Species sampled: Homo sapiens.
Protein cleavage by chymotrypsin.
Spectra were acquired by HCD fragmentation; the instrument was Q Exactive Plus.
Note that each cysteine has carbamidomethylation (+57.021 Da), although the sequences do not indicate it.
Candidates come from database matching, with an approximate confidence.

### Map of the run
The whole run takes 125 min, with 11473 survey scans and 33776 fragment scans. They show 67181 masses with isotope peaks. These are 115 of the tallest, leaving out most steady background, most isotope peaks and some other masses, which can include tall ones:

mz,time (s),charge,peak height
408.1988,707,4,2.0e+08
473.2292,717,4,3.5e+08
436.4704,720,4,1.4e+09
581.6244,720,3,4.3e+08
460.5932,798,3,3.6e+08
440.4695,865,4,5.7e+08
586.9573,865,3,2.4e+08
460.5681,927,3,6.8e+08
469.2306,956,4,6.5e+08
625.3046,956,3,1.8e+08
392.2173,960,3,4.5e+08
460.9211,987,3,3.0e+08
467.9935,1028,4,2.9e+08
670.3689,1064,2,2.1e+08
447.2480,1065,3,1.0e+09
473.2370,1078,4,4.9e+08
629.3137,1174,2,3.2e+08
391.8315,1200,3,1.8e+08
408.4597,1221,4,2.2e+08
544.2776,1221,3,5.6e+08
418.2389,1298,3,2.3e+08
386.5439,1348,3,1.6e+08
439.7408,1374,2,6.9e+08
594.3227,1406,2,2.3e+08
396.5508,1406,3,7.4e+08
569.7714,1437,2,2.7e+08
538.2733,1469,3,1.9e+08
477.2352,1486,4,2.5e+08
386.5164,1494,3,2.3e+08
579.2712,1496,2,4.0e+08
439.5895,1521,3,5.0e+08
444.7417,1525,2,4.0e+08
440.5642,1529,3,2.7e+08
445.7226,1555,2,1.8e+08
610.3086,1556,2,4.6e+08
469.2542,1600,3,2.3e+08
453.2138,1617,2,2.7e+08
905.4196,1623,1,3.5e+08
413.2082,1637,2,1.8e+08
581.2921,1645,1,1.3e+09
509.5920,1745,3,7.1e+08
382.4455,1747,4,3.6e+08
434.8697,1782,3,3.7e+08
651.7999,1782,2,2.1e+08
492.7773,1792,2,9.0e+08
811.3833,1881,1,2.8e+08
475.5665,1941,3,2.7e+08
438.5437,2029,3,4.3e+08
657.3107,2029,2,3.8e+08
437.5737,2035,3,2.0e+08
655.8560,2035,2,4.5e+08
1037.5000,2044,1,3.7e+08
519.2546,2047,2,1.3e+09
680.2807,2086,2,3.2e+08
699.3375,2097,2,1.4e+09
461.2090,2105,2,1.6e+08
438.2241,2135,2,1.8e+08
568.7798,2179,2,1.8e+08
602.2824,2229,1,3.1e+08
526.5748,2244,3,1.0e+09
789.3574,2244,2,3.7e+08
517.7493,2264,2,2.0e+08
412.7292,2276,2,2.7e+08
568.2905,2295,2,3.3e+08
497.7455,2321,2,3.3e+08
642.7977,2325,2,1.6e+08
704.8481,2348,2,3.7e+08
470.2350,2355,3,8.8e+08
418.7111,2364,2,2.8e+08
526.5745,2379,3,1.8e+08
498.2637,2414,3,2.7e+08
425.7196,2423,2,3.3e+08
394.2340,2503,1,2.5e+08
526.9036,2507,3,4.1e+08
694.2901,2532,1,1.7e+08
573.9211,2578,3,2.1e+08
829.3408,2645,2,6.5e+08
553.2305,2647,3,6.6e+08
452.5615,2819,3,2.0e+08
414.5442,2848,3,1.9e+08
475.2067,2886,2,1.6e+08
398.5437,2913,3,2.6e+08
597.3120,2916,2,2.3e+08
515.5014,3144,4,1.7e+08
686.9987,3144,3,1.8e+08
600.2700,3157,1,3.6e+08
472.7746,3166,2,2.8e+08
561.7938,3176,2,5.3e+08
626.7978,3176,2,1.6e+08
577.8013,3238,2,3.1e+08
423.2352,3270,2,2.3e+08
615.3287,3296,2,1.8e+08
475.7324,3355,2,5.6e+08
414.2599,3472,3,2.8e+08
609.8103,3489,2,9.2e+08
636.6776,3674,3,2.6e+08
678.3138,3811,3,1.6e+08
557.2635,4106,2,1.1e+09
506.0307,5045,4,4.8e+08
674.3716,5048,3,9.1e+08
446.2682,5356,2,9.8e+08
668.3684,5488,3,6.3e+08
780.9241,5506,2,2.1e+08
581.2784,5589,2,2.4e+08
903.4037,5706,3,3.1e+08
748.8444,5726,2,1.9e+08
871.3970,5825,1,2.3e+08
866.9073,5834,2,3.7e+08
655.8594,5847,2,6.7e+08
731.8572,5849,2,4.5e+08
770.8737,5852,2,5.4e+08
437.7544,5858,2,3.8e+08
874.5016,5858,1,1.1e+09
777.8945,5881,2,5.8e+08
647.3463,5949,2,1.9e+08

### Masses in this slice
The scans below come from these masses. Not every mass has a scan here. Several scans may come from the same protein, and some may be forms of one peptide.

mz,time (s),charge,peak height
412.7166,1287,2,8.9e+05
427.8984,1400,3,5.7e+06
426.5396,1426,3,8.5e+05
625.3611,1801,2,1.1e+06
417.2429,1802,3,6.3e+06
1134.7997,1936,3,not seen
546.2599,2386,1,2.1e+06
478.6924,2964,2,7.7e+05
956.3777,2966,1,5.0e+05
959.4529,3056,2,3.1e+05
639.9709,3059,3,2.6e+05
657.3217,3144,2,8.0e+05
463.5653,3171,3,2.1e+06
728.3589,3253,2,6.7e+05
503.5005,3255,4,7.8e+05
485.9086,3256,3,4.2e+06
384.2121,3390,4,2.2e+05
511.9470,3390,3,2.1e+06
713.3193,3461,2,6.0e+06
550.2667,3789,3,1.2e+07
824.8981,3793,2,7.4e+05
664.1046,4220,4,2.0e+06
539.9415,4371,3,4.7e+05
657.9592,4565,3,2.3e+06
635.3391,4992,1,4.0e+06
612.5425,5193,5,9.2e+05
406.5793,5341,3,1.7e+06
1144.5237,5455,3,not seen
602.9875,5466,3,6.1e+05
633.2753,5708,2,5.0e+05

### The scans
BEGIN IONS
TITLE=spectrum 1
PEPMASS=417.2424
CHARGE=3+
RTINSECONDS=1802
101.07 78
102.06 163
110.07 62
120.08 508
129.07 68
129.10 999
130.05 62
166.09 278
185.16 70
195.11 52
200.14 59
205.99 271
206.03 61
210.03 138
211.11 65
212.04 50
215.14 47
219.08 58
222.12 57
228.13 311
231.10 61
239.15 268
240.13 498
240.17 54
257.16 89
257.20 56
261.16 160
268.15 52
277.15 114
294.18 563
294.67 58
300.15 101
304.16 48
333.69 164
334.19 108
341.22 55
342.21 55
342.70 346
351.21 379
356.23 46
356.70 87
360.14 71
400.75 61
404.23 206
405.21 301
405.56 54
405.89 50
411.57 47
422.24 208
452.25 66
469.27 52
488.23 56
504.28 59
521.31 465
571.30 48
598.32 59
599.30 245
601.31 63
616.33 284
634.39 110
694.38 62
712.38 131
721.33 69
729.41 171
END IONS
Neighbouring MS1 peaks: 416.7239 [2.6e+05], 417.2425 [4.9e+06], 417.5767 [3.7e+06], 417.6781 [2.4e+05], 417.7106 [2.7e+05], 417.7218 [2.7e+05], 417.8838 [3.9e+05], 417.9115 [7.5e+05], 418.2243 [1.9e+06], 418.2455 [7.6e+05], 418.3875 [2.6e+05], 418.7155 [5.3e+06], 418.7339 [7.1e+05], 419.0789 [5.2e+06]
Identified fragments: {"imm Q": 101.07, "imm E": 102.06, "imm F": 120.08, "b2++": 129.10, "y1+": 166.09, "int. VQ-CO": 200.14, "int. VQ": 228.13, "int. TE": 231.10, "b2-NH3+": 240.17, "int. QK": 257.16, "b2+": 257.20, "y4++": 261.16, "y2-NH3+": 277.15, "y2+": 294.18, "b5-NH3++": 300.15, "b3-NH3+": 341.22, "int. VQK": 356.23, "b6-NH3++": 356.70, "int. TEE": 360.14, "y3-H2O+": 404.23, "y3-NH3+": 405.21, "p-NH3+++": 411.57, "y3+": 422.24, "b4-H2O+": 469.27, "int. KTEE": 488.23, "y4-NH3+": 504.28, "y4+": 521.31, "b5-H2O+": 598.32, "b5-NH3+": 599.30, "b5+": 616.33, "y5+": 634.39, "b6-NH3+": 712.38, "b6+": 729.41}
Best candidate: KKTEEIVQKF (confidence 0.99)
Protein: Peroxisomal carnitine O-octanoyltransferase (CROT, Q9UKG9)

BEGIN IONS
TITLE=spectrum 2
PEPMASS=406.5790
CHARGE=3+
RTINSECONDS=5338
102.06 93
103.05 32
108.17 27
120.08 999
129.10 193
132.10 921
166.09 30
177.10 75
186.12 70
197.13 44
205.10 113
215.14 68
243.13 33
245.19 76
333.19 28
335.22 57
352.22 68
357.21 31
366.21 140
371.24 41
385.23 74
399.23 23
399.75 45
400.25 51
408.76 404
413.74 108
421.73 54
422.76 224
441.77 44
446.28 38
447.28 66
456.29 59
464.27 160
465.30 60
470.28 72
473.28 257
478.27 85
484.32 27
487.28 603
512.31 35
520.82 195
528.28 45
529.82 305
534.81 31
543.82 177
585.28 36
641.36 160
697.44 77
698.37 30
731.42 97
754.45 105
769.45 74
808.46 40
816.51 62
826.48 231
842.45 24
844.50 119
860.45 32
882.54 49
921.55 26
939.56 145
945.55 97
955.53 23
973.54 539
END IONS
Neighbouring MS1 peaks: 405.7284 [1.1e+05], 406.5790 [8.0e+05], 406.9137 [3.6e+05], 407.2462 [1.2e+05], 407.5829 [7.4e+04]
Identified fragments: {"imm E": 102.06, "imm F": 120.08, "y1+": 132.10, "a2+": 177.10, "int. GK": 186.12, "b2+": 205.10, "int. EI-CO": 215.14, "int. EI": 243.13, "y2+": 245.19, "b3+": 333.19, "b6-H2O++": 357.21, "b6++": 366.21, "int. LRE": 399.23, "b7++": 422.76, "b4+": 446.28, "b8-H2O++": 478.27, "b8++": 487.28, "int. REIE": 528.28, "b9-H2O++": 534.81, "b9++": 543.82, "b6+": 731.42, "y6-H2O+": 754.45, "a7+": 816.51, "b7+": 844.50, "a8+": 945.55, "b8-H2O+": 955.53, "b8+": 973.54}
Best candidate: FGKLREIELL (confidence 0.99)
Protein: Microtubule-associated protein RP/EB family member 2 (MAPRE2, Q15555)

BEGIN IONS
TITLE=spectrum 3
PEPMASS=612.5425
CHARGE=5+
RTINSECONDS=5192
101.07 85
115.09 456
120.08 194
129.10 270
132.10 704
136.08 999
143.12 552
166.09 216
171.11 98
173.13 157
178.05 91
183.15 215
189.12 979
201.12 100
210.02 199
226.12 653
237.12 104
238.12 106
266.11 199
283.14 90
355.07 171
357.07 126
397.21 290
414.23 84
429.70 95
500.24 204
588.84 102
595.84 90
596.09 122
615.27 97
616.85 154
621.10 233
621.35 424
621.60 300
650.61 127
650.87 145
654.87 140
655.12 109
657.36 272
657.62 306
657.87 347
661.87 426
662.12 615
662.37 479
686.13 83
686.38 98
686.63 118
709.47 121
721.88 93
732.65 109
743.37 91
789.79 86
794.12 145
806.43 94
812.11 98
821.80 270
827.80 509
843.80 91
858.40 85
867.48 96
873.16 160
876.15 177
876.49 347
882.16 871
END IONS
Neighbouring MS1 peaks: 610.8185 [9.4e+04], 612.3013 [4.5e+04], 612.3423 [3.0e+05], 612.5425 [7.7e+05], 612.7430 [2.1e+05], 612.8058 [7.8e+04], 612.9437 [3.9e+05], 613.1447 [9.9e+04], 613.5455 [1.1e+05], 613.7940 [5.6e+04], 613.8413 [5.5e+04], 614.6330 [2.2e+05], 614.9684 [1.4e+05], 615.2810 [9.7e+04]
Identified fragments: {"imm Q": 101.07, "y1+": 132.10, "imm Y": 136.08, "y2-H2O+": 171.11, "y2+": 189.12, "a2+": 201.12, "int. PQG": 283.14, "y4-NH3+": 397.21, "y4+": 414.23, "b7++": 429.70, "b4+": 500.24, "b5+": 615.27, "b12++": 721.88, "b6+": 743.37, "b20+++": 794.12, "b21+++": 827.80, "b7+": 858.40, "b22+++": 882.16}
Best candidate: DLRDDKDTIEKLKEKKLTPITYPQGL as its M+1 isotope (confidence 0.90)
Protein: Ras-related C3 botulinum toxin substrate 1 (RAC1, P63000)

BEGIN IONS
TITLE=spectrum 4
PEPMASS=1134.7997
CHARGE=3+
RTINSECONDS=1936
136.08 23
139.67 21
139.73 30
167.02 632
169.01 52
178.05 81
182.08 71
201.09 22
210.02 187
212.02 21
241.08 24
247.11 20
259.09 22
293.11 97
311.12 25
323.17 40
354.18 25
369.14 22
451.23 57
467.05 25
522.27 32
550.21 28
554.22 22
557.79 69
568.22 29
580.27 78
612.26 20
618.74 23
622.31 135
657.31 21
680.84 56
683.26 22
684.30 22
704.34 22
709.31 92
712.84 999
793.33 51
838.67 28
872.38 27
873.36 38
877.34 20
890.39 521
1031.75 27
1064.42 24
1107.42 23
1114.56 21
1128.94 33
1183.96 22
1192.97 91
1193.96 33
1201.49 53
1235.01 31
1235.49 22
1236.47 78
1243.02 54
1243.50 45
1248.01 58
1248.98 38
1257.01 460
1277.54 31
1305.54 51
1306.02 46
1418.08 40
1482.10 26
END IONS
Identified fragments: {"imm Y": 136.08, "y1+": 182.08, "y2-H2O+": 293.11, "y2+": 311.12, "int. QPP": 323.17, "int. QQP": 354.18, "int. QQPP": 451.23, "y4-H2O+": 550.21, "b5+": 554.22, "y4+": 568.22, "int. PPQQE": 580.27, "int. PQQEE": 612.26, "b11++": 618.74, "b6+": 683.26, "int. PPQQEE": 709.31, "y6+": 793.33, "y7-H2O+": 872.38, "y7-NH3+": 873.36, "b8+": 877.34, "y7+": 890.39, "b19++": 1064.42, "b10+": 1107.42, "b20++": 1128.94, "b21-H2O++": 1183.96, "b21++": 1192.97, "b11+": 1236.47, "b22-H2O++": 1248.01, "b22++": 1257.01, "b23++": 1305.54, "b25++": 1418.08, "b26++": 1482.10}
Best candidate: ASEEHEGHTEEPEAEEQAHEQQPPQQEEY (confidence 0.99)
Protein: Microtubule-associated protein RP/EB family member 2 (MAPRE2, Q15555)

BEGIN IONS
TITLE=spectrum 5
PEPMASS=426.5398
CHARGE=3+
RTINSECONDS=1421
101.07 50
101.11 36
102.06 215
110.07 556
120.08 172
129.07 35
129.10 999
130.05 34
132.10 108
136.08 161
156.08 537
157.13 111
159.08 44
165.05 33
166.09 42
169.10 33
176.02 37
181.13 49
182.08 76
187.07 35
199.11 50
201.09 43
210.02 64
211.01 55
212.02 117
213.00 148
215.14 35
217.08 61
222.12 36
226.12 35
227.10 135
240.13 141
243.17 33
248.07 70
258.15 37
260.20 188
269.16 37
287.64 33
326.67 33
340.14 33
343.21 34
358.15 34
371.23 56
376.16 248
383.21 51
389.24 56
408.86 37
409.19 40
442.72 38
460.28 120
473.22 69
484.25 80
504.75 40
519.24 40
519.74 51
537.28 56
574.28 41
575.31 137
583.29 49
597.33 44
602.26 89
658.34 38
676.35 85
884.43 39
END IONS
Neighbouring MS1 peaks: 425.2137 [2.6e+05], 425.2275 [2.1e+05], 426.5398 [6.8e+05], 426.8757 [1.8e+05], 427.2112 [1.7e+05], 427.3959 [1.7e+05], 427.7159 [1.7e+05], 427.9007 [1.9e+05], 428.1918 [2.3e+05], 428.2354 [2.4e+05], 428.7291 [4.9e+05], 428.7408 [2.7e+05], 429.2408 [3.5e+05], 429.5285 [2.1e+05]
Identified fragments: {"a1+": 101.11, "imm E": 102.06, "y1+": 132.10, "b2-NH3+": 199.11, "y2-NH3+": 243.17, "y2+": 260.20, "b3-H2O+": 358.15, "y3-H2O+": 371.23, "b3+": 376.16, "y3+": 389.24, "y8-H2O++": 442.72, "y4+": 460.28, "b4+": 473.22, "y5+": 575.31, "b5+": 602.26, "y6-H2O+": 658.34, "y6+": 676.35}
Best candidate: KSCPETDAEKL (confidence 0.99)
Protein: Peroxisomal carnitine O-octanoyltransferase (CROT, Q9UKG9)

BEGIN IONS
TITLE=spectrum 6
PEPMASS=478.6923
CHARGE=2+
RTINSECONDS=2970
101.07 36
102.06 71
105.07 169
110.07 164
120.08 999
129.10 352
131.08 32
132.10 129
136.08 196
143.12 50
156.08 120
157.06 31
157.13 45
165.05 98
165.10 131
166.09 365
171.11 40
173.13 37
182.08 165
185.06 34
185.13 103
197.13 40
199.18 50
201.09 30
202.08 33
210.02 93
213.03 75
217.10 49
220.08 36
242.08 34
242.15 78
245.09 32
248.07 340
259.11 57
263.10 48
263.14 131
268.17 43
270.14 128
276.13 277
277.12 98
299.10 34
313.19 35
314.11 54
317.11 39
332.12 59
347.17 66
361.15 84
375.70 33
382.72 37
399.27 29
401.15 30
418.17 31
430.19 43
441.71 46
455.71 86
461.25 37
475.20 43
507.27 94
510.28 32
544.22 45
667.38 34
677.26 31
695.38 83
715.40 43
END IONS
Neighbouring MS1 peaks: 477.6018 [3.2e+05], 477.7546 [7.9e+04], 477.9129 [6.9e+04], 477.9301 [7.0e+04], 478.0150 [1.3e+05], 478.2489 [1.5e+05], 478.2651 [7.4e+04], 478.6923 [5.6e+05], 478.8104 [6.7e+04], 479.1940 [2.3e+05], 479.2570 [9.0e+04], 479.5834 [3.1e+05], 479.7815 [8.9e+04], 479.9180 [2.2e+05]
Identified fragments: {"imm F": 120.08, "y1+": 166.09, "int. GGS": 202.08, "a2+": 220.08, "b2+": 248.07, "y2-NH3+": 263.10, "int. SDN-H2O": 299.10, "int. SDN": 317.11, "b3+": 361.15, "b4+": 418.17, "b5+": 475.20, "b6-H2O+": 544.22, "b7+": 677.26}
Best candidate: SCLGGSDNF (confidence 0.90)
Protein: Prostaglandin E synthase 3 (PTGES3, Q15185)

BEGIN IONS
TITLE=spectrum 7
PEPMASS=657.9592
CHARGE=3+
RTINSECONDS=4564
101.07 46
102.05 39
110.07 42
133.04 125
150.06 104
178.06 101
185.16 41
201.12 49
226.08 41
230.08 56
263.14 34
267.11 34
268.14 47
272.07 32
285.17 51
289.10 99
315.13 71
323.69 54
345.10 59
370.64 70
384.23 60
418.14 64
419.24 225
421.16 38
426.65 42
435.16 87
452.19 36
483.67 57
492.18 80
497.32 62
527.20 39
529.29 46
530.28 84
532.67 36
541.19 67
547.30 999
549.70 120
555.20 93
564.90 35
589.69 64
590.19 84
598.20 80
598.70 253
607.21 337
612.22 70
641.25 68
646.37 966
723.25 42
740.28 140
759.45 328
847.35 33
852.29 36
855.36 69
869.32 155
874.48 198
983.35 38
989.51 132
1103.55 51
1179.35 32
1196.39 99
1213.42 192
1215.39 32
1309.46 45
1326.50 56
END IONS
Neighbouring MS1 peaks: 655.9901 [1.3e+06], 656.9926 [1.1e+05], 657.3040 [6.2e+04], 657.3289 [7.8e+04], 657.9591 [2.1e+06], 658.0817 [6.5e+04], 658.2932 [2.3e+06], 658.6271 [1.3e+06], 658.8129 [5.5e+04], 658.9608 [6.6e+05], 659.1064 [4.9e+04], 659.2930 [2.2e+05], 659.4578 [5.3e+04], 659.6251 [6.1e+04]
Identified fragments: {"imm Q": 101.07, "imm E": 102.05, "imm H": 110.07, "a1+": 133.04, "y1+": 150.06, "int. ND": 230.08, "y2+": 263.14, "int. EH": 267.11, "b2-NH3+": 272.07, "int. QR": 285.17, "b2+": 289.10, "int. GQE": 315.13, "y5++": 323.69, "int. NDD": 345.10, "b6++": 370.64, "int. VQR": 384.23, "b3+": 418.14, "y3+": 419.24, "b7-NH3++": 426.65, "b7++": 435.16, "b8-NH3++": 483.67, "b8++": 492.18, "int. LVQR": 497.32, "a4+": 527.20, "y4-H2O+": 529.29, "y4-NH3+": 530.28, "b9-NH3++": 541.19, "y4+": 547.30, "b9++": 549.70, "b4+": 555.20, "b10-H2O++": 598.20, "b10-NH3++": 598.70, "b10++": 607.21, "b5+": 612.22, "y5+": 646.37, "b6-NH3+": 723.25, "b6+": 740.28, "y6+": 759.45, "b7-NH3+": 852.29, "b14++": 855.36, "b7+": 869.32, "y7+": 874.48, "y8+": 989.51, "y9+": 1103.55, "b10-NH3+": 1196.39, "b10+": 1213.42, "b11-NH3+": 1309.46, "b11+": 1326.50}
Best candidate: CQEHGQENDDLVQRLM (confidence 0.99)
Protein: Microtubule-associated protein RP/EB family member 2 (MAPRE2, Q15555)

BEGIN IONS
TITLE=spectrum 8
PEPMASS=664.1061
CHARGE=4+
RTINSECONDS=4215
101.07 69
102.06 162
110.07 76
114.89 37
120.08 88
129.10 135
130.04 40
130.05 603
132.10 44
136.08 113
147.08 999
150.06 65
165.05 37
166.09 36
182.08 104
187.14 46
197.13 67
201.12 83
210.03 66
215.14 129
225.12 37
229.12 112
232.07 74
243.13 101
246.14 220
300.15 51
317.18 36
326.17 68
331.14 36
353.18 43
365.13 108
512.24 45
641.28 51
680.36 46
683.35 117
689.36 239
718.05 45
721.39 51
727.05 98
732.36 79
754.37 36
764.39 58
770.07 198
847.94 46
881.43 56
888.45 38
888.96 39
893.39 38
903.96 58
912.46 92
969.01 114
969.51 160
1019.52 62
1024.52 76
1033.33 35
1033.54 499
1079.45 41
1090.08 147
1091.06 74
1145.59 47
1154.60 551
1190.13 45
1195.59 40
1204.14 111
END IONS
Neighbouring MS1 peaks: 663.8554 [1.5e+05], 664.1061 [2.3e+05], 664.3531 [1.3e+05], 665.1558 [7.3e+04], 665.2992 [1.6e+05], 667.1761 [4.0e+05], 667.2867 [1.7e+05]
Identified fragments: no assignments
Best candidate: not identified

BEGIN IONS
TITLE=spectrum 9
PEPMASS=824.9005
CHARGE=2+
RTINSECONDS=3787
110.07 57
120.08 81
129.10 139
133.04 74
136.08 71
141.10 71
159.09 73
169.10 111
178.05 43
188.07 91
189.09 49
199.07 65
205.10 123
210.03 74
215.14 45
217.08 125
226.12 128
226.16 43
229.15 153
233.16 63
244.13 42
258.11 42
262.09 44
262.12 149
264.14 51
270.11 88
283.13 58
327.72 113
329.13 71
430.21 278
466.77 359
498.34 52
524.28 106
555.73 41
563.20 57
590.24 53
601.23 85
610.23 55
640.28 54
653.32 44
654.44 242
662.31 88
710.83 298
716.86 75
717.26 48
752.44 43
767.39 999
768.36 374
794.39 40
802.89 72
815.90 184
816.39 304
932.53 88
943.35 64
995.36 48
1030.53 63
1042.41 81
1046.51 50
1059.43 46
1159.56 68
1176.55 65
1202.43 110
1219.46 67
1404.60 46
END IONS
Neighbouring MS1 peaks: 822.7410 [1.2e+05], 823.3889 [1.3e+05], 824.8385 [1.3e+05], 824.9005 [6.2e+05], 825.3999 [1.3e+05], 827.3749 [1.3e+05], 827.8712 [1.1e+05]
Identified fragments: {"imm Y": 136.08, "a2+": 189.09, "b2-H2O+": 199.07, "b2+": 217.08, "y2+": 229.15, "int. QE": 258.11, "b3-H2O+": 270.11, "y7++": 466.77, "y4+": 498.34, "y8++": 524.28, "y5+": 654.44, "b12++": 710.83, "y12++": 716.86, "b7+": 717.26, "y6-NH3+": 752.44, "y13++": 767.39, "p-H2O++": 815.90, "p-NH3++": 816.39, "y7+": 932.53, "b9+": 995.36, "y8-NH3+": 1030.53, "y9-NH3+": 1159.56}
Best candidate: DTAGQEDYDRLRPL (confidence 0.99)
Protein: Ras-related C3 botulinum toxin substrate 1 (RAC1, P63000) (or a close relative)

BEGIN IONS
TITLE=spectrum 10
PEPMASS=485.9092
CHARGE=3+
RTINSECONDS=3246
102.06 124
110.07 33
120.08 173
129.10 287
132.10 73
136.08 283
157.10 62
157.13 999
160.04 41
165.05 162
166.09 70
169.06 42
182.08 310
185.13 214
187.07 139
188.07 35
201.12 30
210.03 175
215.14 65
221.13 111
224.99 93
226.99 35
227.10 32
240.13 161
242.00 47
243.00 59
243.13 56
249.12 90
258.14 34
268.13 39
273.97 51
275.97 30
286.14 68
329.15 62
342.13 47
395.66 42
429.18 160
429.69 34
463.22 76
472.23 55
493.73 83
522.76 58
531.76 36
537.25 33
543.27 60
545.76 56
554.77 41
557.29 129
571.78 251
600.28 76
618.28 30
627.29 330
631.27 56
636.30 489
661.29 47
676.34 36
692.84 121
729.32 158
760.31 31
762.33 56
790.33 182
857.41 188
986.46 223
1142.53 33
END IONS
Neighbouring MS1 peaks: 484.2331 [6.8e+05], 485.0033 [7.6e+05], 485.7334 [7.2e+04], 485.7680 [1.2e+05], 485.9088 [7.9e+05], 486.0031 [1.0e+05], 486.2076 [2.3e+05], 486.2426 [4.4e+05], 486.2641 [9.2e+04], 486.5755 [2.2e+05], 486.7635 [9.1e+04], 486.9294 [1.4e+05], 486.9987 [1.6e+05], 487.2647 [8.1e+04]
Identified fragments: {"imm E": 102.06, "imm F": 120.08, "int. GV-CO": 129.10, "imm Y": 136.08, "int. GV": 157.10, "a2+": 157.13, "int. EG-H2O": 169.06, "y1+": 182.08, "b2+": 185.13, "int. EG": 187.07, "int. EG isotope": 188.07, "int. LE-CO": 215.14, "int. EK-H2O": 240.13, "int. LE": 243.13, "int. EK": 258.14, "int. EGV-H2O": 268.13, "int. EGV": 286.14, "y2+": 329.15, "y7++": 493.73, "y9++": 571.78, "y4+": 600.28, "y10-H2O++": 627.29, "y10++": 636.30, "y11++": 692.84, "y5+": 729.32, "y6+": 857.41, "y7+": 986.46}
Best candidate: ALEGVEKERDFY (confidence 0.99)
Protein: Microtubule-associated protein RP/EB family member 2 (MAPRE2, Q15555)

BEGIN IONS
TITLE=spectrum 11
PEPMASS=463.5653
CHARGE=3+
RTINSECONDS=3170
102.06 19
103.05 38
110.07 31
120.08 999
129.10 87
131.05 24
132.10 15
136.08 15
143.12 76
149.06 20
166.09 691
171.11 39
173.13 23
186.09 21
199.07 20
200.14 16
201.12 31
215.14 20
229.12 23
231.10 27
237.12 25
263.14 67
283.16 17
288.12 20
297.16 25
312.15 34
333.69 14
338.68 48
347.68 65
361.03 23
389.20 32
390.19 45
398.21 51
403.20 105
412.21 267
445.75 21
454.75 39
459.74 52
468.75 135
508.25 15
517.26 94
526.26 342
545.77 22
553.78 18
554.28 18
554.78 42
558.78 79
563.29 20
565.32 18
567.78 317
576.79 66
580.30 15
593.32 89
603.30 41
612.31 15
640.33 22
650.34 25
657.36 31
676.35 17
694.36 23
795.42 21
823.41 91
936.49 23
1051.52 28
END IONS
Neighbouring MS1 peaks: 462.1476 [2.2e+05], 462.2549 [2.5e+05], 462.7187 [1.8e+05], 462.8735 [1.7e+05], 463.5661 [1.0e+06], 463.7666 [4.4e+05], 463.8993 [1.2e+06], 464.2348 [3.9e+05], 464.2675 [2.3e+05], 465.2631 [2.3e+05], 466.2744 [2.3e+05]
Identified fragments: {"imm E": 102.06, "imm H": 110.07, "imm F": 120.08, "y1+": 166.09, "int. LD-CO": 201.12, "a2+": 215.14, "int. LD": 229.12, "int. TE": 231.10, "y2+": 237.12, "int. DTA": 288.12, "b5++": 297.16, "b6-H2O++": 338.68, "b6++": 347.68, "b7-H2O++": 403.20, "b7++": 412.21, "b8-H2O++": 459.74, "b8++": 468.75, "b9-H2O++": 517.26, "b9++": 526.26, "b10-H2O++": 567.78, "b10++": 576.79, "b5+": 593.32, "b11-H2O++": 603.30, "b11++": 612.31, "b6-H2O+": 676.35, "b6+": 694.36, "b7+": 823.41, "b8+": 936.49, "b9+": 1051.52}
Best candidate: LERGHTELDTAF (confidence 0.50); LERGHTEIDTAF (confidence 0.50)
Protein: Aflatoxin B1 aldehyde reductase member 2 (AKR7A2, O43488) (or a close relative)

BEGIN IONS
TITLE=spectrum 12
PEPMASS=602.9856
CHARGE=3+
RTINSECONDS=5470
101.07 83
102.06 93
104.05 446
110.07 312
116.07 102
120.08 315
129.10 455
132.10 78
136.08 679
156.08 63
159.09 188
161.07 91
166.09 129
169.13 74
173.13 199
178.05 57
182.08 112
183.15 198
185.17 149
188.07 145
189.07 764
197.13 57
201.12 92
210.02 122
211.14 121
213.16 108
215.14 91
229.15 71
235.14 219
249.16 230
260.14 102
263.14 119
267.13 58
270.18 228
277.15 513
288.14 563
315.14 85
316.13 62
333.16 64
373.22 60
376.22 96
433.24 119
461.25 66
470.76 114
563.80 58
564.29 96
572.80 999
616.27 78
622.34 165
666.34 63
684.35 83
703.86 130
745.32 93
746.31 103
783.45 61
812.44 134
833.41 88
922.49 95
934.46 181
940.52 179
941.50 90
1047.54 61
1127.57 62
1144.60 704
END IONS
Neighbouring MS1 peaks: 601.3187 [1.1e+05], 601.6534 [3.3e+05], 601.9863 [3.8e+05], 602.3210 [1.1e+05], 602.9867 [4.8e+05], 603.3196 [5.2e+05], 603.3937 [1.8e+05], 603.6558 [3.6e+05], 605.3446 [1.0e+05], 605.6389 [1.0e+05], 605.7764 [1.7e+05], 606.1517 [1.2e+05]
Identified fragments: {"imm Q": 101.07, "imm E": 102.06, "imm M": 104.05, "imm Y": 136.08, "imm W": 159.09, "a2+": 161.07, "int. VP-CO": 169.13, "int. PL-CO": 183.15, "int. VI-CO": 185.17, "b2+": 189.07, "int. VP": 197.13, "int. PL": 211.14, "int. VI": 213.16, "int. LT": 215.14, "int. YV-CO": 235.14, "int. IY-CO": 249.16, "a3+": 260.14, "int. YV": 263.14, "int. GVI": 270.18, "int. IY": 277.15, "b3+": 288.14, "y2-H2O+": 315.14, "y2-NH3+": 316.13, "y2+": 333.16, "int. VIY": 376.22, "int. GVIY": 433.24, "y3+": 461.25, "y9-H2O++": 563.80, "y9++": 572.80, "y10++": 622.34, "int. PLTDKE": 684.35, "y11++": 703.86, "y6+": 833.41, "y7+": 934.46, "y8+": 1047.54, "y9-NH3+": 1127.57, "y9+": 1144.60}
Best candidate: MGVIYVPLTDKEKQW (confidence 0.99)
Protein: Protein-L-isoaspartate(D-aspartate) O-methyltransferase (PCMT1, P22061)

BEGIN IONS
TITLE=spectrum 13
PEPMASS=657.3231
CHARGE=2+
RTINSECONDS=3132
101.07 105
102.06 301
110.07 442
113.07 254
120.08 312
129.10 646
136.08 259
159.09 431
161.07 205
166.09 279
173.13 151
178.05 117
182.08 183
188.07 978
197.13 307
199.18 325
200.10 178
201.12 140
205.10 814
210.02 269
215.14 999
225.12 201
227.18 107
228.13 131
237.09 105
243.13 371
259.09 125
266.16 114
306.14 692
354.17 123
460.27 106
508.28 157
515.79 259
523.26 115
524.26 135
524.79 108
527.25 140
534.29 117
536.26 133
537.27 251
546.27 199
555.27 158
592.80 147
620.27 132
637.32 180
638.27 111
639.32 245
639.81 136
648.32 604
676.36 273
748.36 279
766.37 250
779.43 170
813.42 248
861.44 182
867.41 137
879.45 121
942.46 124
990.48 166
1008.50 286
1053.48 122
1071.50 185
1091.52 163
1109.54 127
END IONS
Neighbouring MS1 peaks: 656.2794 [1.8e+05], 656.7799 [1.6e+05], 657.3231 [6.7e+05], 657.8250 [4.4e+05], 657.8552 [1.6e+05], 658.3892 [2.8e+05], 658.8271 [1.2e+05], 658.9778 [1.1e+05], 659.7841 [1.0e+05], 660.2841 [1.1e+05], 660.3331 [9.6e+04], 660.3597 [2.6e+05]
Identified fragments: {"a1+": 102.06, "imm H": 110.07, "imm W": 159.09, "y1+": 205.10, "a2+": 215.14, "b2-H2O+": 225.12, "b2+": 243.13, "int. EE": 259.09, "int. HK": 266.16, "y2+": 306.14, "b3-H2O+": 354.17, "int. EHKI": 508.28, "y8-H2O++": 527.25, "y8++": 536.26, "b9-H2O++": 546.27, "b9++": 555.27, "y9++": 592.80, "b5-H2O+": 620.27, "b5+": 638.27, "p-H2O++": 648.32, "y5+": 676.36, "b6-H2O+": 748.36, "b6+": 766.37, "y6+": 813.42, "b7-H2O+": 861.44, "b7+": 879.45, "y7+": 942.46, "b8-H2O+": 990.48, "b8+": 1008.50, "y8-H2O+": 1053.48, "y8+": 1071.50, "b9-H2O+": 1091.52, "b9+": 1109.54}
Best candidate: ELEEHKIETW (confidence 0.99)
Protein: 5'-AMP-activated protein kinase subunit gamma-1 (PRKAG1, P54619) (or a close relative)

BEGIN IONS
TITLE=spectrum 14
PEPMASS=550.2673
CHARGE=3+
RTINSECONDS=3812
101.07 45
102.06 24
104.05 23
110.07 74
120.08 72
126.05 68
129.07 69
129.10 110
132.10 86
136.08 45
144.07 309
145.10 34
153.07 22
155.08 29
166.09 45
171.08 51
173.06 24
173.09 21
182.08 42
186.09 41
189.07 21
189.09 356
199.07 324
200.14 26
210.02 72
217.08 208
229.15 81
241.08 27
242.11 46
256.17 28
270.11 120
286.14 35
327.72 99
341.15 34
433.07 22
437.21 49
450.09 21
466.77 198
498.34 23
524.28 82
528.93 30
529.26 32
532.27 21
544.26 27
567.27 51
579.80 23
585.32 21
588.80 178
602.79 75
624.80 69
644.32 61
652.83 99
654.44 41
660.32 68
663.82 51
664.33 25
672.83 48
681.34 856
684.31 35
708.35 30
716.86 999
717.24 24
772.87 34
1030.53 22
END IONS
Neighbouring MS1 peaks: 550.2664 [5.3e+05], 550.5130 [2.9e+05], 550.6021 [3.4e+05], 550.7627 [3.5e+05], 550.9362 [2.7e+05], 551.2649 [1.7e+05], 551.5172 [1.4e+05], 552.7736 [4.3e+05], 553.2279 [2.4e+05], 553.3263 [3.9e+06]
The same neutral mass as scan 9, in a different charge state and at about the same time. Recurring here: that scan's b2+, y2+, y4+, y5+, y7++, y8++ and y12++.
Identified fragments: {"imm Q": 101.07, "imm E": 102.06, "int. AG": 129.07, "y1+": 132.10, "imm Y": 136.08, "int. TA-CO": 145.10, "int. TA-H2O": 155.08, "int. TA": 173.09, "int. GQ": 186.09, "a2+": 189.09, "b2-H2O+": 199.07, "b2+": 217.08, "y2+": 229.15, "b3-H2O+": 270.11, "y5++": 327.72, "y7++": 466.77, "y4+": 498.34, "y8++": 524.28, "p-H2O+++": 544.26, "y9-H2O++": 579.80, "y9++": 588.80, "y10-NH3++": 644.32, "y10++": 652.83, "y5+": 654.44, "y11-NH3++": 672.83, "y11++": 681.34, "y12-NH3++": 708.35, "y12++": 716.86, "y8-NH3+": 1030.53}
Best candidate: DTAGQEDYDRLRPL (confidence 0.99)
Protein: Ras-related C3 botulinum toxin substrate 1 (RAC1, P63000) (or a close relative)

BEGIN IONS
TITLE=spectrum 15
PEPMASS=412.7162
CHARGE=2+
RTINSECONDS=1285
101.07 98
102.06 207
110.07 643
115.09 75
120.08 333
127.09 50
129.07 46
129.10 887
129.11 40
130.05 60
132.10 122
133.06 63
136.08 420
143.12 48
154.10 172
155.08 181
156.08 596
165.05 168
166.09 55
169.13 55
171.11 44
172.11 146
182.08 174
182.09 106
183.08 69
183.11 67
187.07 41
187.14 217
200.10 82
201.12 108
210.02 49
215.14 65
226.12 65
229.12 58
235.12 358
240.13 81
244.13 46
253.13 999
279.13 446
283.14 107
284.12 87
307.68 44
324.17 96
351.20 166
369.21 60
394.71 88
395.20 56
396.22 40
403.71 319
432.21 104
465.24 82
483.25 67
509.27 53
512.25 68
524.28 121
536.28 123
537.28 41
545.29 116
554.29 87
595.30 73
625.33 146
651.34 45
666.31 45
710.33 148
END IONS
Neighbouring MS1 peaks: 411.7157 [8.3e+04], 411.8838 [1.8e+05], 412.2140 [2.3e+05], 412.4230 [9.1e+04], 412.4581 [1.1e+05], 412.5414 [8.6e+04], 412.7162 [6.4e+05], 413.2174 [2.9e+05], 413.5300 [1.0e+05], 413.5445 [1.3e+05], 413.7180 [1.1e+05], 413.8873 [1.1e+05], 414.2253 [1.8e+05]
Identified fragments: {"a1+": 101.07, "imm H": 110.07, "y1+": 156.08, "a2+": 172.11, "b2-H2O+": 182.09, "b2-NH3+": 183.08, "b2+": 200.10, "y2-H2O+": 235.12, "y2+": 253.13, "b3-H2O+": 283.14, "b3-NH3+": 284.12, "y3+": 324.17, "int. ISAP": 369.21, "b4-H2O+": 396.22, "p-H2O++": 403.71, "b5-H2O+": 483.25, "y5+": 524.28, "b6-H2O+": 554.29, "y6+": 625.33}
Best candidate: QATISAPH (confidence 0.99)
Protein: Protein-L-isoaspartate(D-aspartate) O-methyltransferase (PCMT1, P22061)

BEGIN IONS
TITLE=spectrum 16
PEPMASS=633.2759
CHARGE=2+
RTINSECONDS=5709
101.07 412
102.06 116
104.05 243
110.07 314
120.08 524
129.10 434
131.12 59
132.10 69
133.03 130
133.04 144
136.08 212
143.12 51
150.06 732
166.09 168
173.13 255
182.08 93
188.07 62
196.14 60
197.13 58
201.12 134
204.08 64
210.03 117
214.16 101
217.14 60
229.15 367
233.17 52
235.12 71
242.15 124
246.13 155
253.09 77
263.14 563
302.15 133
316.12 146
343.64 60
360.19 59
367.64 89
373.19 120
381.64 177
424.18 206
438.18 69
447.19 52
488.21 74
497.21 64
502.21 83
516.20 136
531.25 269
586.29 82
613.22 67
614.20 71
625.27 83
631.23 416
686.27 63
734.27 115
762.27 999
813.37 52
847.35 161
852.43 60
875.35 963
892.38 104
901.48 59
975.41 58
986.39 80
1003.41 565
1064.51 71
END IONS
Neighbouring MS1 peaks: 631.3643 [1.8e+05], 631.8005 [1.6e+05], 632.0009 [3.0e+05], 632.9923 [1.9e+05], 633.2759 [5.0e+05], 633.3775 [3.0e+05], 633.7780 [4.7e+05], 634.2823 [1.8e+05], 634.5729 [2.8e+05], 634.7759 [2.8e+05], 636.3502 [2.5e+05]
Identified fragments: {"imm Q": 101.07, "imm M": 104.05, "imm H": 110.07, "imm F": 120.08, "a1+": 133.04, "y1+": 150.06, "a2+": 204.08, "int. IQ-CO": 214.16, "int. IQ": 242.15, "int. HD": 253.09, "y2+": 263.14, "b5++": 316.12, "y3-H2O+": 373.19, "b6++": 381.64, "b7++": 438.18, "a4+": 488.21, "int. HDMI": 497.21, "b8++": 502.21, "b4+": 516.20, "b5-H2O+": 613.22, "b5+": 631.23, "a6+": 734.27, "b6+": 762.27, "a7+": 847.35, "b7+": 875.35, "b8-NH3+": 986.39, "b8+": 1003.41}
Best candidate: CAFHDMIQLM (confidence 0.99)
Protein: Peroxisomal carnitine O-octanoyltransferase (CROT, Q9UKG9)

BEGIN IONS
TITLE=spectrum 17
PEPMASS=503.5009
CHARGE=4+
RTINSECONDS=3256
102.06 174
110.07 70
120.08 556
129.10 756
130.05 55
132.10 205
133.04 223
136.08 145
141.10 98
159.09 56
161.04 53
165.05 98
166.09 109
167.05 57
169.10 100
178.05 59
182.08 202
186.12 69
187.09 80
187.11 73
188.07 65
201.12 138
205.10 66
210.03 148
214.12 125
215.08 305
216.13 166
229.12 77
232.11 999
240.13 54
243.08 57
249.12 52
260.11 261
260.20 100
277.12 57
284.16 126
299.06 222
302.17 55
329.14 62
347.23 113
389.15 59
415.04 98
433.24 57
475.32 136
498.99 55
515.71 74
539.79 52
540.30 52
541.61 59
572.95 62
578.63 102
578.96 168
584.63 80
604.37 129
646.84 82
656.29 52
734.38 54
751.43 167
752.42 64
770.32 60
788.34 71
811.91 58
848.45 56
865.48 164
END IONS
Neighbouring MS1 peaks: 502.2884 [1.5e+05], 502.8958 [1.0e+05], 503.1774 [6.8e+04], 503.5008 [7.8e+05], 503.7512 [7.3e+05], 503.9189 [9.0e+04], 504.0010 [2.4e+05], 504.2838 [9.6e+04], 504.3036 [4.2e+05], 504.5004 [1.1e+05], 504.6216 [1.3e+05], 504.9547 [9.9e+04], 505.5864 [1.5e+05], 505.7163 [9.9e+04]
Identified fragments: {"imm E": 102.06, "imm F": 120.08, "y1+": 132.10, "a1+": 133.04, "int. VN-CO": 186.12, "int. VE-CO": 201.12, "int. VN": 214.12, "int. SK": 216.13, "int. VE": 229.12, "a2+": 232.11, "int. FE-CO": 249.12, "b2+": 260.11, "y2+": 260.20, "int. FE": 277.12, "int. DVN": 329.14, "y3+": 347.23, "b3+": 389.15, "y7++": 433.24, "y4+": 475.32, "p-H2O++++": 498.99, "b9-NH3++": 515.71, "y9++": 539.79, "y9++ isotope": 540.30, "y14+++": 541.61, "y15+++": 584.63, "y5+": 604.37, "y11++": 646.84, "y6+": 751.43, "y7-NH3+": 848.45, "y7+": 865.48}
Best candidate: CVEDSKDVNVNFEKSKL (confidence 0.99)
Protein: Prostaglandin E synthase 3 (PTGES3, Q15185)

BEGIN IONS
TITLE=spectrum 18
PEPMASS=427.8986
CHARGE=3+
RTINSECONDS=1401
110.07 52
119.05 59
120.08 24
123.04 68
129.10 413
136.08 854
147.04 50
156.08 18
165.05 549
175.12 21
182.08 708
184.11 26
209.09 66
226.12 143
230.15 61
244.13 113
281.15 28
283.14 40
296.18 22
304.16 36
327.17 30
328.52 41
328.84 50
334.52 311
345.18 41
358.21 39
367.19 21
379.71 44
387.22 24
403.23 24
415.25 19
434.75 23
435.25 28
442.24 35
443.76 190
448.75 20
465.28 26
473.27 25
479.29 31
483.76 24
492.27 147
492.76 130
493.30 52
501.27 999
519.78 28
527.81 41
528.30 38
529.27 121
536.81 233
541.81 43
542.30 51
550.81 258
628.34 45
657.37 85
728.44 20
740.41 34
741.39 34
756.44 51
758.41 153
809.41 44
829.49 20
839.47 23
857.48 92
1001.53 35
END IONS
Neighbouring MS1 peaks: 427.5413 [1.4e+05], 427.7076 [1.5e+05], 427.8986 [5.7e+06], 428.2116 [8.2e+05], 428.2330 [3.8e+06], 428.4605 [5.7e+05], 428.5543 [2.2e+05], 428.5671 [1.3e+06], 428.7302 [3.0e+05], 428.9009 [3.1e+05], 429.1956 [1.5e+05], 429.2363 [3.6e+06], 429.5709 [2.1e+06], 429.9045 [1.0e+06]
Identified fragments: {"imm Y": 136.08, "y1+": 182.08, "b2-H2O+": 226.12, "int. KT": 230.15, "b2+": 244.13, "y2+": 281.15, "b3-H2O+": 327.17, "b3+": 345.18, "b7++": 387.22, "b8-H2O++": 434.75, "b8-NH3++": 435.25, "int. GRID": 442.24, "b8++": 443.76, "b4+": 473.27, "b9-H2O++": 492.27, "b9-NH3++": 492.76, "b9++": 501.27, "y9++": 519.78, "b10-H2O++": 541.81, "b5-H2O+": 542.30, "b10++": 550.81, "y7+": 809.41, "b9+": 1001.53}
Best candidate: DKTKSGRIDVY (confidence 0.99)
Protein: Peflin (PEF1, Q9UBV8)

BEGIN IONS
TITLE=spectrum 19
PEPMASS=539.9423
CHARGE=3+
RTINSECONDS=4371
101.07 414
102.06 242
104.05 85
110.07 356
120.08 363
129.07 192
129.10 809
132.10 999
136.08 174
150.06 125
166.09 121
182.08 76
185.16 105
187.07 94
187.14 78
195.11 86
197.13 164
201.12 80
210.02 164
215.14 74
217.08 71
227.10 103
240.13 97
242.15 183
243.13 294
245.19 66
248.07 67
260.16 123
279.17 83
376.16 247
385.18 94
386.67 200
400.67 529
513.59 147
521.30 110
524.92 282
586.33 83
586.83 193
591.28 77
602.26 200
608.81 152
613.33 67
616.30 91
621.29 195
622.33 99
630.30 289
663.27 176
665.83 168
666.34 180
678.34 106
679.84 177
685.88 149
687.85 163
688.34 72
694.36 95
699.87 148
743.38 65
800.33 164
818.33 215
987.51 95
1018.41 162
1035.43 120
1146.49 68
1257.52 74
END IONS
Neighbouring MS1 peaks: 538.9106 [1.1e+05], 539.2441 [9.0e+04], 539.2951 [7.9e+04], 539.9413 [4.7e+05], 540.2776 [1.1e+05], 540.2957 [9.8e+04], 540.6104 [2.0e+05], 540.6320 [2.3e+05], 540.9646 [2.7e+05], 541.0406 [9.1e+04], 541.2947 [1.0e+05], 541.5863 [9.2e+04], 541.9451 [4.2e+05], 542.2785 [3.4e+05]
Compared with scan 5, this peptide measures about 340.21 Da heavier. Recurring here: that scan's b3+, b5+ and y1+.
Identified fragments: {"imm Q": 101.07, "imm E": 102.06, "y1+": 132.10, "y2-H2O+": 242.15, "y2-NH3+": 243.13, "y2+": 260.16, "b3+": 376.16, "b7-H2O++": 400.67, "b5+": 602.26, "b11-H2O++": 621.29, "b11++": 630.30, "b12++": 679.84, "b7+": 818.33, "b9+": 1018.41}
Best candidate: KSCPETDAEKLVQL (confidence 0.99)
Protein: Peroxisomal carnitine O-octanoyltransferase (CROT, Q9UKG9)

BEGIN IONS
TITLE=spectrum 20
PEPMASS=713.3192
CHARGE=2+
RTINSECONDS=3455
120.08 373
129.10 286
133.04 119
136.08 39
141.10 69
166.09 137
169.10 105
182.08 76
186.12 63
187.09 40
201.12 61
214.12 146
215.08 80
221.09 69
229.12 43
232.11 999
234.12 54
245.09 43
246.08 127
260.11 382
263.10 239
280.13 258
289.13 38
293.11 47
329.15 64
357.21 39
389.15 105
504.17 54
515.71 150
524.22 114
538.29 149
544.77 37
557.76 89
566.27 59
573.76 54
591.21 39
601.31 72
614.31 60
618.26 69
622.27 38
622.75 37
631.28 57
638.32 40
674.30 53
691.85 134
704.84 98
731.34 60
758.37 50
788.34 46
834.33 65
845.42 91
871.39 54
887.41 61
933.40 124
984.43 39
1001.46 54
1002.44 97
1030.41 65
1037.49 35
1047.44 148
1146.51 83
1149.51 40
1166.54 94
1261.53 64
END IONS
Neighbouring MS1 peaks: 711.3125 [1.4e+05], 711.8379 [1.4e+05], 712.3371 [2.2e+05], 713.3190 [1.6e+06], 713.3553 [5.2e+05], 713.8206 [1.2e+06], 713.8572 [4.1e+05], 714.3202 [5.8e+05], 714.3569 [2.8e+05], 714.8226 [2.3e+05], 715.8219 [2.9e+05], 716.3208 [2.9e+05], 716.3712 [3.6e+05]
Compared with scan 17, the neutral mass is about 585.35 Da lighter. The peaks in common include scan 17's b2+ and b3+. Moved by the same mass: that scan's y6+ to 166.09 (y1+ here), y7+ to 280.13 (y2+ here).
Identified fragments: {"imm F": 120.08, "a1+": 133.04, "y1+": 166.09, "int. VN-CO": 186.12, "int. VE-CO": 201.12, "int. VN": 214.12, "int. VE": 229.12, "a2+": 232.11, "b2+": 260.11, "y2-NH3+": 263.10, "y2+": 280.13, "int. DVN": 329.15, "b3+": 389.15, "b4+": 504.17, "b9-NH3++": 515.71, "b9++": 524.22, "b10++": 573.76, "b5+": 591.21, "b11-NH3++": 622.27, "b7+": 834.33, "b8+": 933.40, "b9-NH3+": 1030.41, "y9+": 1037.49, "b9+": 1047.44, "b10+": 1146.51, "y10-NH3+": 1149.51, "y10+": 1166.54}
Best candidate: CVEDSKDVNVNF (confidence 0.99)
Protein: Prostaglandin E synthase 3 (PTGES3, Q15185)

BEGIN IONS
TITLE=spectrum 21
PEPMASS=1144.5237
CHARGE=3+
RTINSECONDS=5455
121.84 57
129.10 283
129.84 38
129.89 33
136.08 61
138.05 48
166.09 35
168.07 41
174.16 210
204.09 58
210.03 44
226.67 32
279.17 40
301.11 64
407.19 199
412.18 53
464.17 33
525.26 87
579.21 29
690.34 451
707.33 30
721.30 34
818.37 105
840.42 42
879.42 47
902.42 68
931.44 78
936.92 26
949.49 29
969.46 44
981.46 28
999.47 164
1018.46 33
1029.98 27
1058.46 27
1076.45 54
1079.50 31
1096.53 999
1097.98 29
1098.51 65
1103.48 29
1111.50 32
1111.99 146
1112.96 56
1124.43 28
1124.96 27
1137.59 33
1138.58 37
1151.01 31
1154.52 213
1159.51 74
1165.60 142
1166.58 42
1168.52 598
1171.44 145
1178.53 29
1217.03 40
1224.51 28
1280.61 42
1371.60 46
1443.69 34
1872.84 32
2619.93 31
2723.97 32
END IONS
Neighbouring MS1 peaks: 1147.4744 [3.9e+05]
Identified fragments: {"imm Y": 136.08, "y1+": 166.09, "y2+": 279.17, "b3+": 301.11, "int. PPPD": 407.19, "int. PGEQ": 412.18, "b4+": 464.17, "int. PGEQI": 525.26, "b5+": 579.21, "y6+": 690.34, "y8+": 902.42, "y9-H2O+": 981.46, "y9+": 999.47, "b19++": 1076.45, "y10-NH3+": 1079.50, "y10+": 1096.53, "b20-NH3++": 1103.48, "b20++": 1111.99, "b21-H2O++": 1159.51, "b21++": 1168.52, "b10+": 1171.44, "b22++": 1217.03, "b25++": 1371.60}
Best candidate: DANYDGKEYDPVEARQGQDAIPPPDPGEQIF (confidence 0.90)
Protein: Microtubule-associated protein RP/EB family member 2 (MAPRE2, Q15555)

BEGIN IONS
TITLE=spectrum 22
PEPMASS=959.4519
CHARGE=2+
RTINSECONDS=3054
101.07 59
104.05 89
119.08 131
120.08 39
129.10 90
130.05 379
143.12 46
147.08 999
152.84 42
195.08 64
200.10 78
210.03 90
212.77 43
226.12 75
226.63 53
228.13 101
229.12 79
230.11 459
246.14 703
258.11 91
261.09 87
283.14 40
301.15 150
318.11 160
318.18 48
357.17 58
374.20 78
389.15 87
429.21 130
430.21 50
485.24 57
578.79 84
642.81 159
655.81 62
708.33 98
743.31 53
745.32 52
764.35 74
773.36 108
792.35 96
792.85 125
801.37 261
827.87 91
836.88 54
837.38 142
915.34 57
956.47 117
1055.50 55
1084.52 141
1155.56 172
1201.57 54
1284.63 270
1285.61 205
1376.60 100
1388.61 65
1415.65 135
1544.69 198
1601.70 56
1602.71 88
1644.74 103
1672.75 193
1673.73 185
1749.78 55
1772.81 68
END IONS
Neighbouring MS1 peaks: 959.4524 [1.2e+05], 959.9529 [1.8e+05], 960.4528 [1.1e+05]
Identified fragments: {"imm Q": 101.07, "imm M": 104.05, "y1-NH3+": 130.05, "y1+": 147.08, "int. QA": 200.10, "y2-H2O+": 228.13, "y2-NH3+": 229.12, "b2+": 230.11, "y2+": 246.14, "int. EGA": 258.11, "int. EM": 261.09, "b3-H2O+": 283.14, "b3+": 301.15, "int. MEG": 318.11, "y4-NH3+": 357.17, "y4+": 374.20, "int. MEGA": 389.15, "b4+": 429.21, "y5-H2O+": 485.24, "b11++": 642.81, "b12++": 708.33, "y7-H2O+": 745.32, "b13-NH3++": 764.35, "b14-H2O++": 792.35, "b14-NH3++": 792.85, "b14++": 801.37, "b15-H2O++": 827.87, "b15++": 836.88, "b8+": 956.47, "b9+": 1084.52, "b10+": 1155.56, "b11+": 1284.63, "y12+": 1376.60, "b12+": 1415.65, "b13+": 1544.69, "b14+": 1601.70, "b14+ isotope": 1602.71, "b15+": 1672.75}
Best candidate: TQAQLEERQAEMEGAVQ (confidence 0.99)
Protein: Caveolae-associated protein 1 (CAVIN1, Q6NZI2)

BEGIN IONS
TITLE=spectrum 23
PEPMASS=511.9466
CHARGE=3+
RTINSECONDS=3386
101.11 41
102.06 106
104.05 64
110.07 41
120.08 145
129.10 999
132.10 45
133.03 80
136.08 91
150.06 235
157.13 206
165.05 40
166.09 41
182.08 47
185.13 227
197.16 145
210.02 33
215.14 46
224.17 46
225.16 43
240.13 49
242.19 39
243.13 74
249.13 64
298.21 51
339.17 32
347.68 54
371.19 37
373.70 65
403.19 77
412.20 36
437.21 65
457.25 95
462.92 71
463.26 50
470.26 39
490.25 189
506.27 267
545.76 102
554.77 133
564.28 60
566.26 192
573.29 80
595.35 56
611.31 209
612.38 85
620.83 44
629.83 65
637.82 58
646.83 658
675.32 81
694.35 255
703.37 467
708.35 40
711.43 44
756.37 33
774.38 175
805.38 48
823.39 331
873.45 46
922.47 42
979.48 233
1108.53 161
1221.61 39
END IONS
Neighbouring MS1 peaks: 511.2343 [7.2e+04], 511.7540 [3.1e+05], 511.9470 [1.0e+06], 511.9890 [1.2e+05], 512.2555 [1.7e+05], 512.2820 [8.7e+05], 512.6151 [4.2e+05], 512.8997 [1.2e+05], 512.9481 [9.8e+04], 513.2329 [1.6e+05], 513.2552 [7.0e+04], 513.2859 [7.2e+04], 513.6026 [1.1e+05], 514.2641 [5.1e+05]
Identified fragments: {"a1+": 101.11, "imm E": 102.06, "imm F": 120.08, "int. LA-CO": 157.13, "y1+": 166.09, "int. LA": 185.13, "int. LE-CO": 215.14, "b2-H2O+": 224.17, "b2-NH3+": 225.16, "b2+": 242.19, "int. LE": 243.13, "int. LAL": 298.21, "y5-NH3++": 339.17, "y5++": 347.68, "int. ALEG": 371.19, "y6-H2O++": 403.19, "y6++": 412.20, "y3+": 437.21, "y8++": 490.25, "p-NH3+++": 506.27, "y9-H2O++": 545.76, "y9++": 554.77, "y4+": 566.26, "b6-NH3+": 595.35, "y10++": 611.31, "y11-H2O++": 637.82, "y11++": 646.83, "y5+": 694.35, "y12++": 703.37, "b7+": 711.43, "y6-H2O+": 805.38, "y6+": 823.39, "y7+": 922.47, "y8+": 979.48, "y9+": 1108.53, "y10+": 1221.61}
Best candidate: KLALEGVEKERDF (confidence 0.99)
Protein: Microtubule-associated protein RP/EB family member 2 (MAPRE2, Q15555)

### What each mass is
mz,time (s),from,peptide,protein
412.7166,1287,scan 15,QATISAPH,PCMT1
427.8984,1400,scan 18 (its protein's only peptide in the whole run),DKTKSGRIDVY,PEF1 (rests on one peptide)
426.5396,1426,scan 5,KSCPETDAEKL,CROT
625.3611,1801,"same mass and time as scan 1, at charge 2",KKTEEIVQKF,CROT
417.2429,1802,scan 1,KKTEEIVQKF,CROT
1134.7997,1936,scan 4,ASEEHEGHTEEPEAEEQAHEQQPPQQEEY,MAPRE2
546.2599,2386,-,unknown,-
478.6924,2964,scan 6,SCLGGSDNF,PTGES3
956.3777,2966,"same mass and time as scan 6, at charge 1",SCLGGSDNF,PTGES3
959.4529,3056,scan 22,TQAQLEERQAEMEGAVQ,CAVIN1
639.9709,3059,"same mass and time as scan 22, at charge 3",TQAQLEERQAEMEGAVQ,CAVIN1
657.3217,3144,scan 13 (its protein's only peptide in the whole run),ELEEHKIETW,PRKAG1 (or a close relative) (rests on one peptide)
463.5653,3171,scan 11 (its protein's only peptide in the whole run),LERGHTELDTAF (I or L uncertain),AKR7A2 (or a close relative) (rests on one peptide)
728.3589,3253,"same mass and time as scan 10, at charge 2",ALEGVEKERDFY,MAPRE2
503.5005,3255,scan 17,CVEDSKDVNVNFEKSKL,PTGES3
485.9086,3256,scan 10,ALEGVEKERDFY,MAPRE2
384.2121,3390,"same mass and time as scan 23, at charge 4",KLALEGVEKERDF,MAPRE2
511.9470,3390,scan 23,KLALEGVEKERDF,MAPRE2
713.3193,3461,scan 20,CVEDSKDVNVNF,PTGES3
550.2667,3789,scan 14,DTAGQEDYDRLRPL,RAC1 (or a close relative)
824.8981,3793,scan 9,DTAGQEDYDRLRPL,RAC1 (or a close relative)
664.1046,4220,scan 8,unknown,-
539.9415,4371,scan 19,KSCPETDAEKLVQL,CROT
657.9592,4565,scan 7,CQEHGQENDDLVQRLM,MAPRE2
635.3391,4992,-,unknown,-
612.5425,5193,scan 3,DLRDDKDTIEKLKEKKLTPITYPQGL as its M+1 isotope,RAC1
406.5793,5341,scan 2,FGKLREIELL,MAPRE2
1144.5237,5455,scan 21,DANYDGKEYDPVEARQGQDAIPPPDPGEQIF,MAPRE2
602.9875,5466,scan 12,MGVIYVPLTDKEKQW,PCMT1
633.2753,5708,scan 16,CAFHDMIQLM,CROT

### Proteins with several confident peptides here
- Scans 1, 5, 16 and 19: 4 peptides of Peroxisomal carnitine O-octanoyltransferase (CROT, Q9UKG9). These scans cover residues 49-58, 582-595 and 598-607 of its 612 residues.
- Scans 2, 4, 7, 10, 21 and 23: 6 peptides of Microtubule-associated protein RP/EB family member 2 (MAPRE2, Q15555). These scans cover residues 159-189, 255-294 and 299-327 of its 327 residues.
- Scans 3, 9 and 14: 2 peptides of Ras-related C3 botulinum toxin substrate 1 (RAC1, P63000). These scans cover residues 57-70 and 118-143 of its 192 residues. 1 of the peptides could also come from a close relative.
- Scans 6, 17 and 20: 3 peptides of Prostaglandin E synthase 3 (PTGES3, Q15185). These scans cover residues 20-36 and 39-47 of its 160 residues.
- Scans 12 and 15: 2 peptides of Protein-L-isoaspartate(D-aspartate) O-methyltransferase (PCMT1, P22061). These scans cover residues 56-63 and 209-223 of its 227 residues.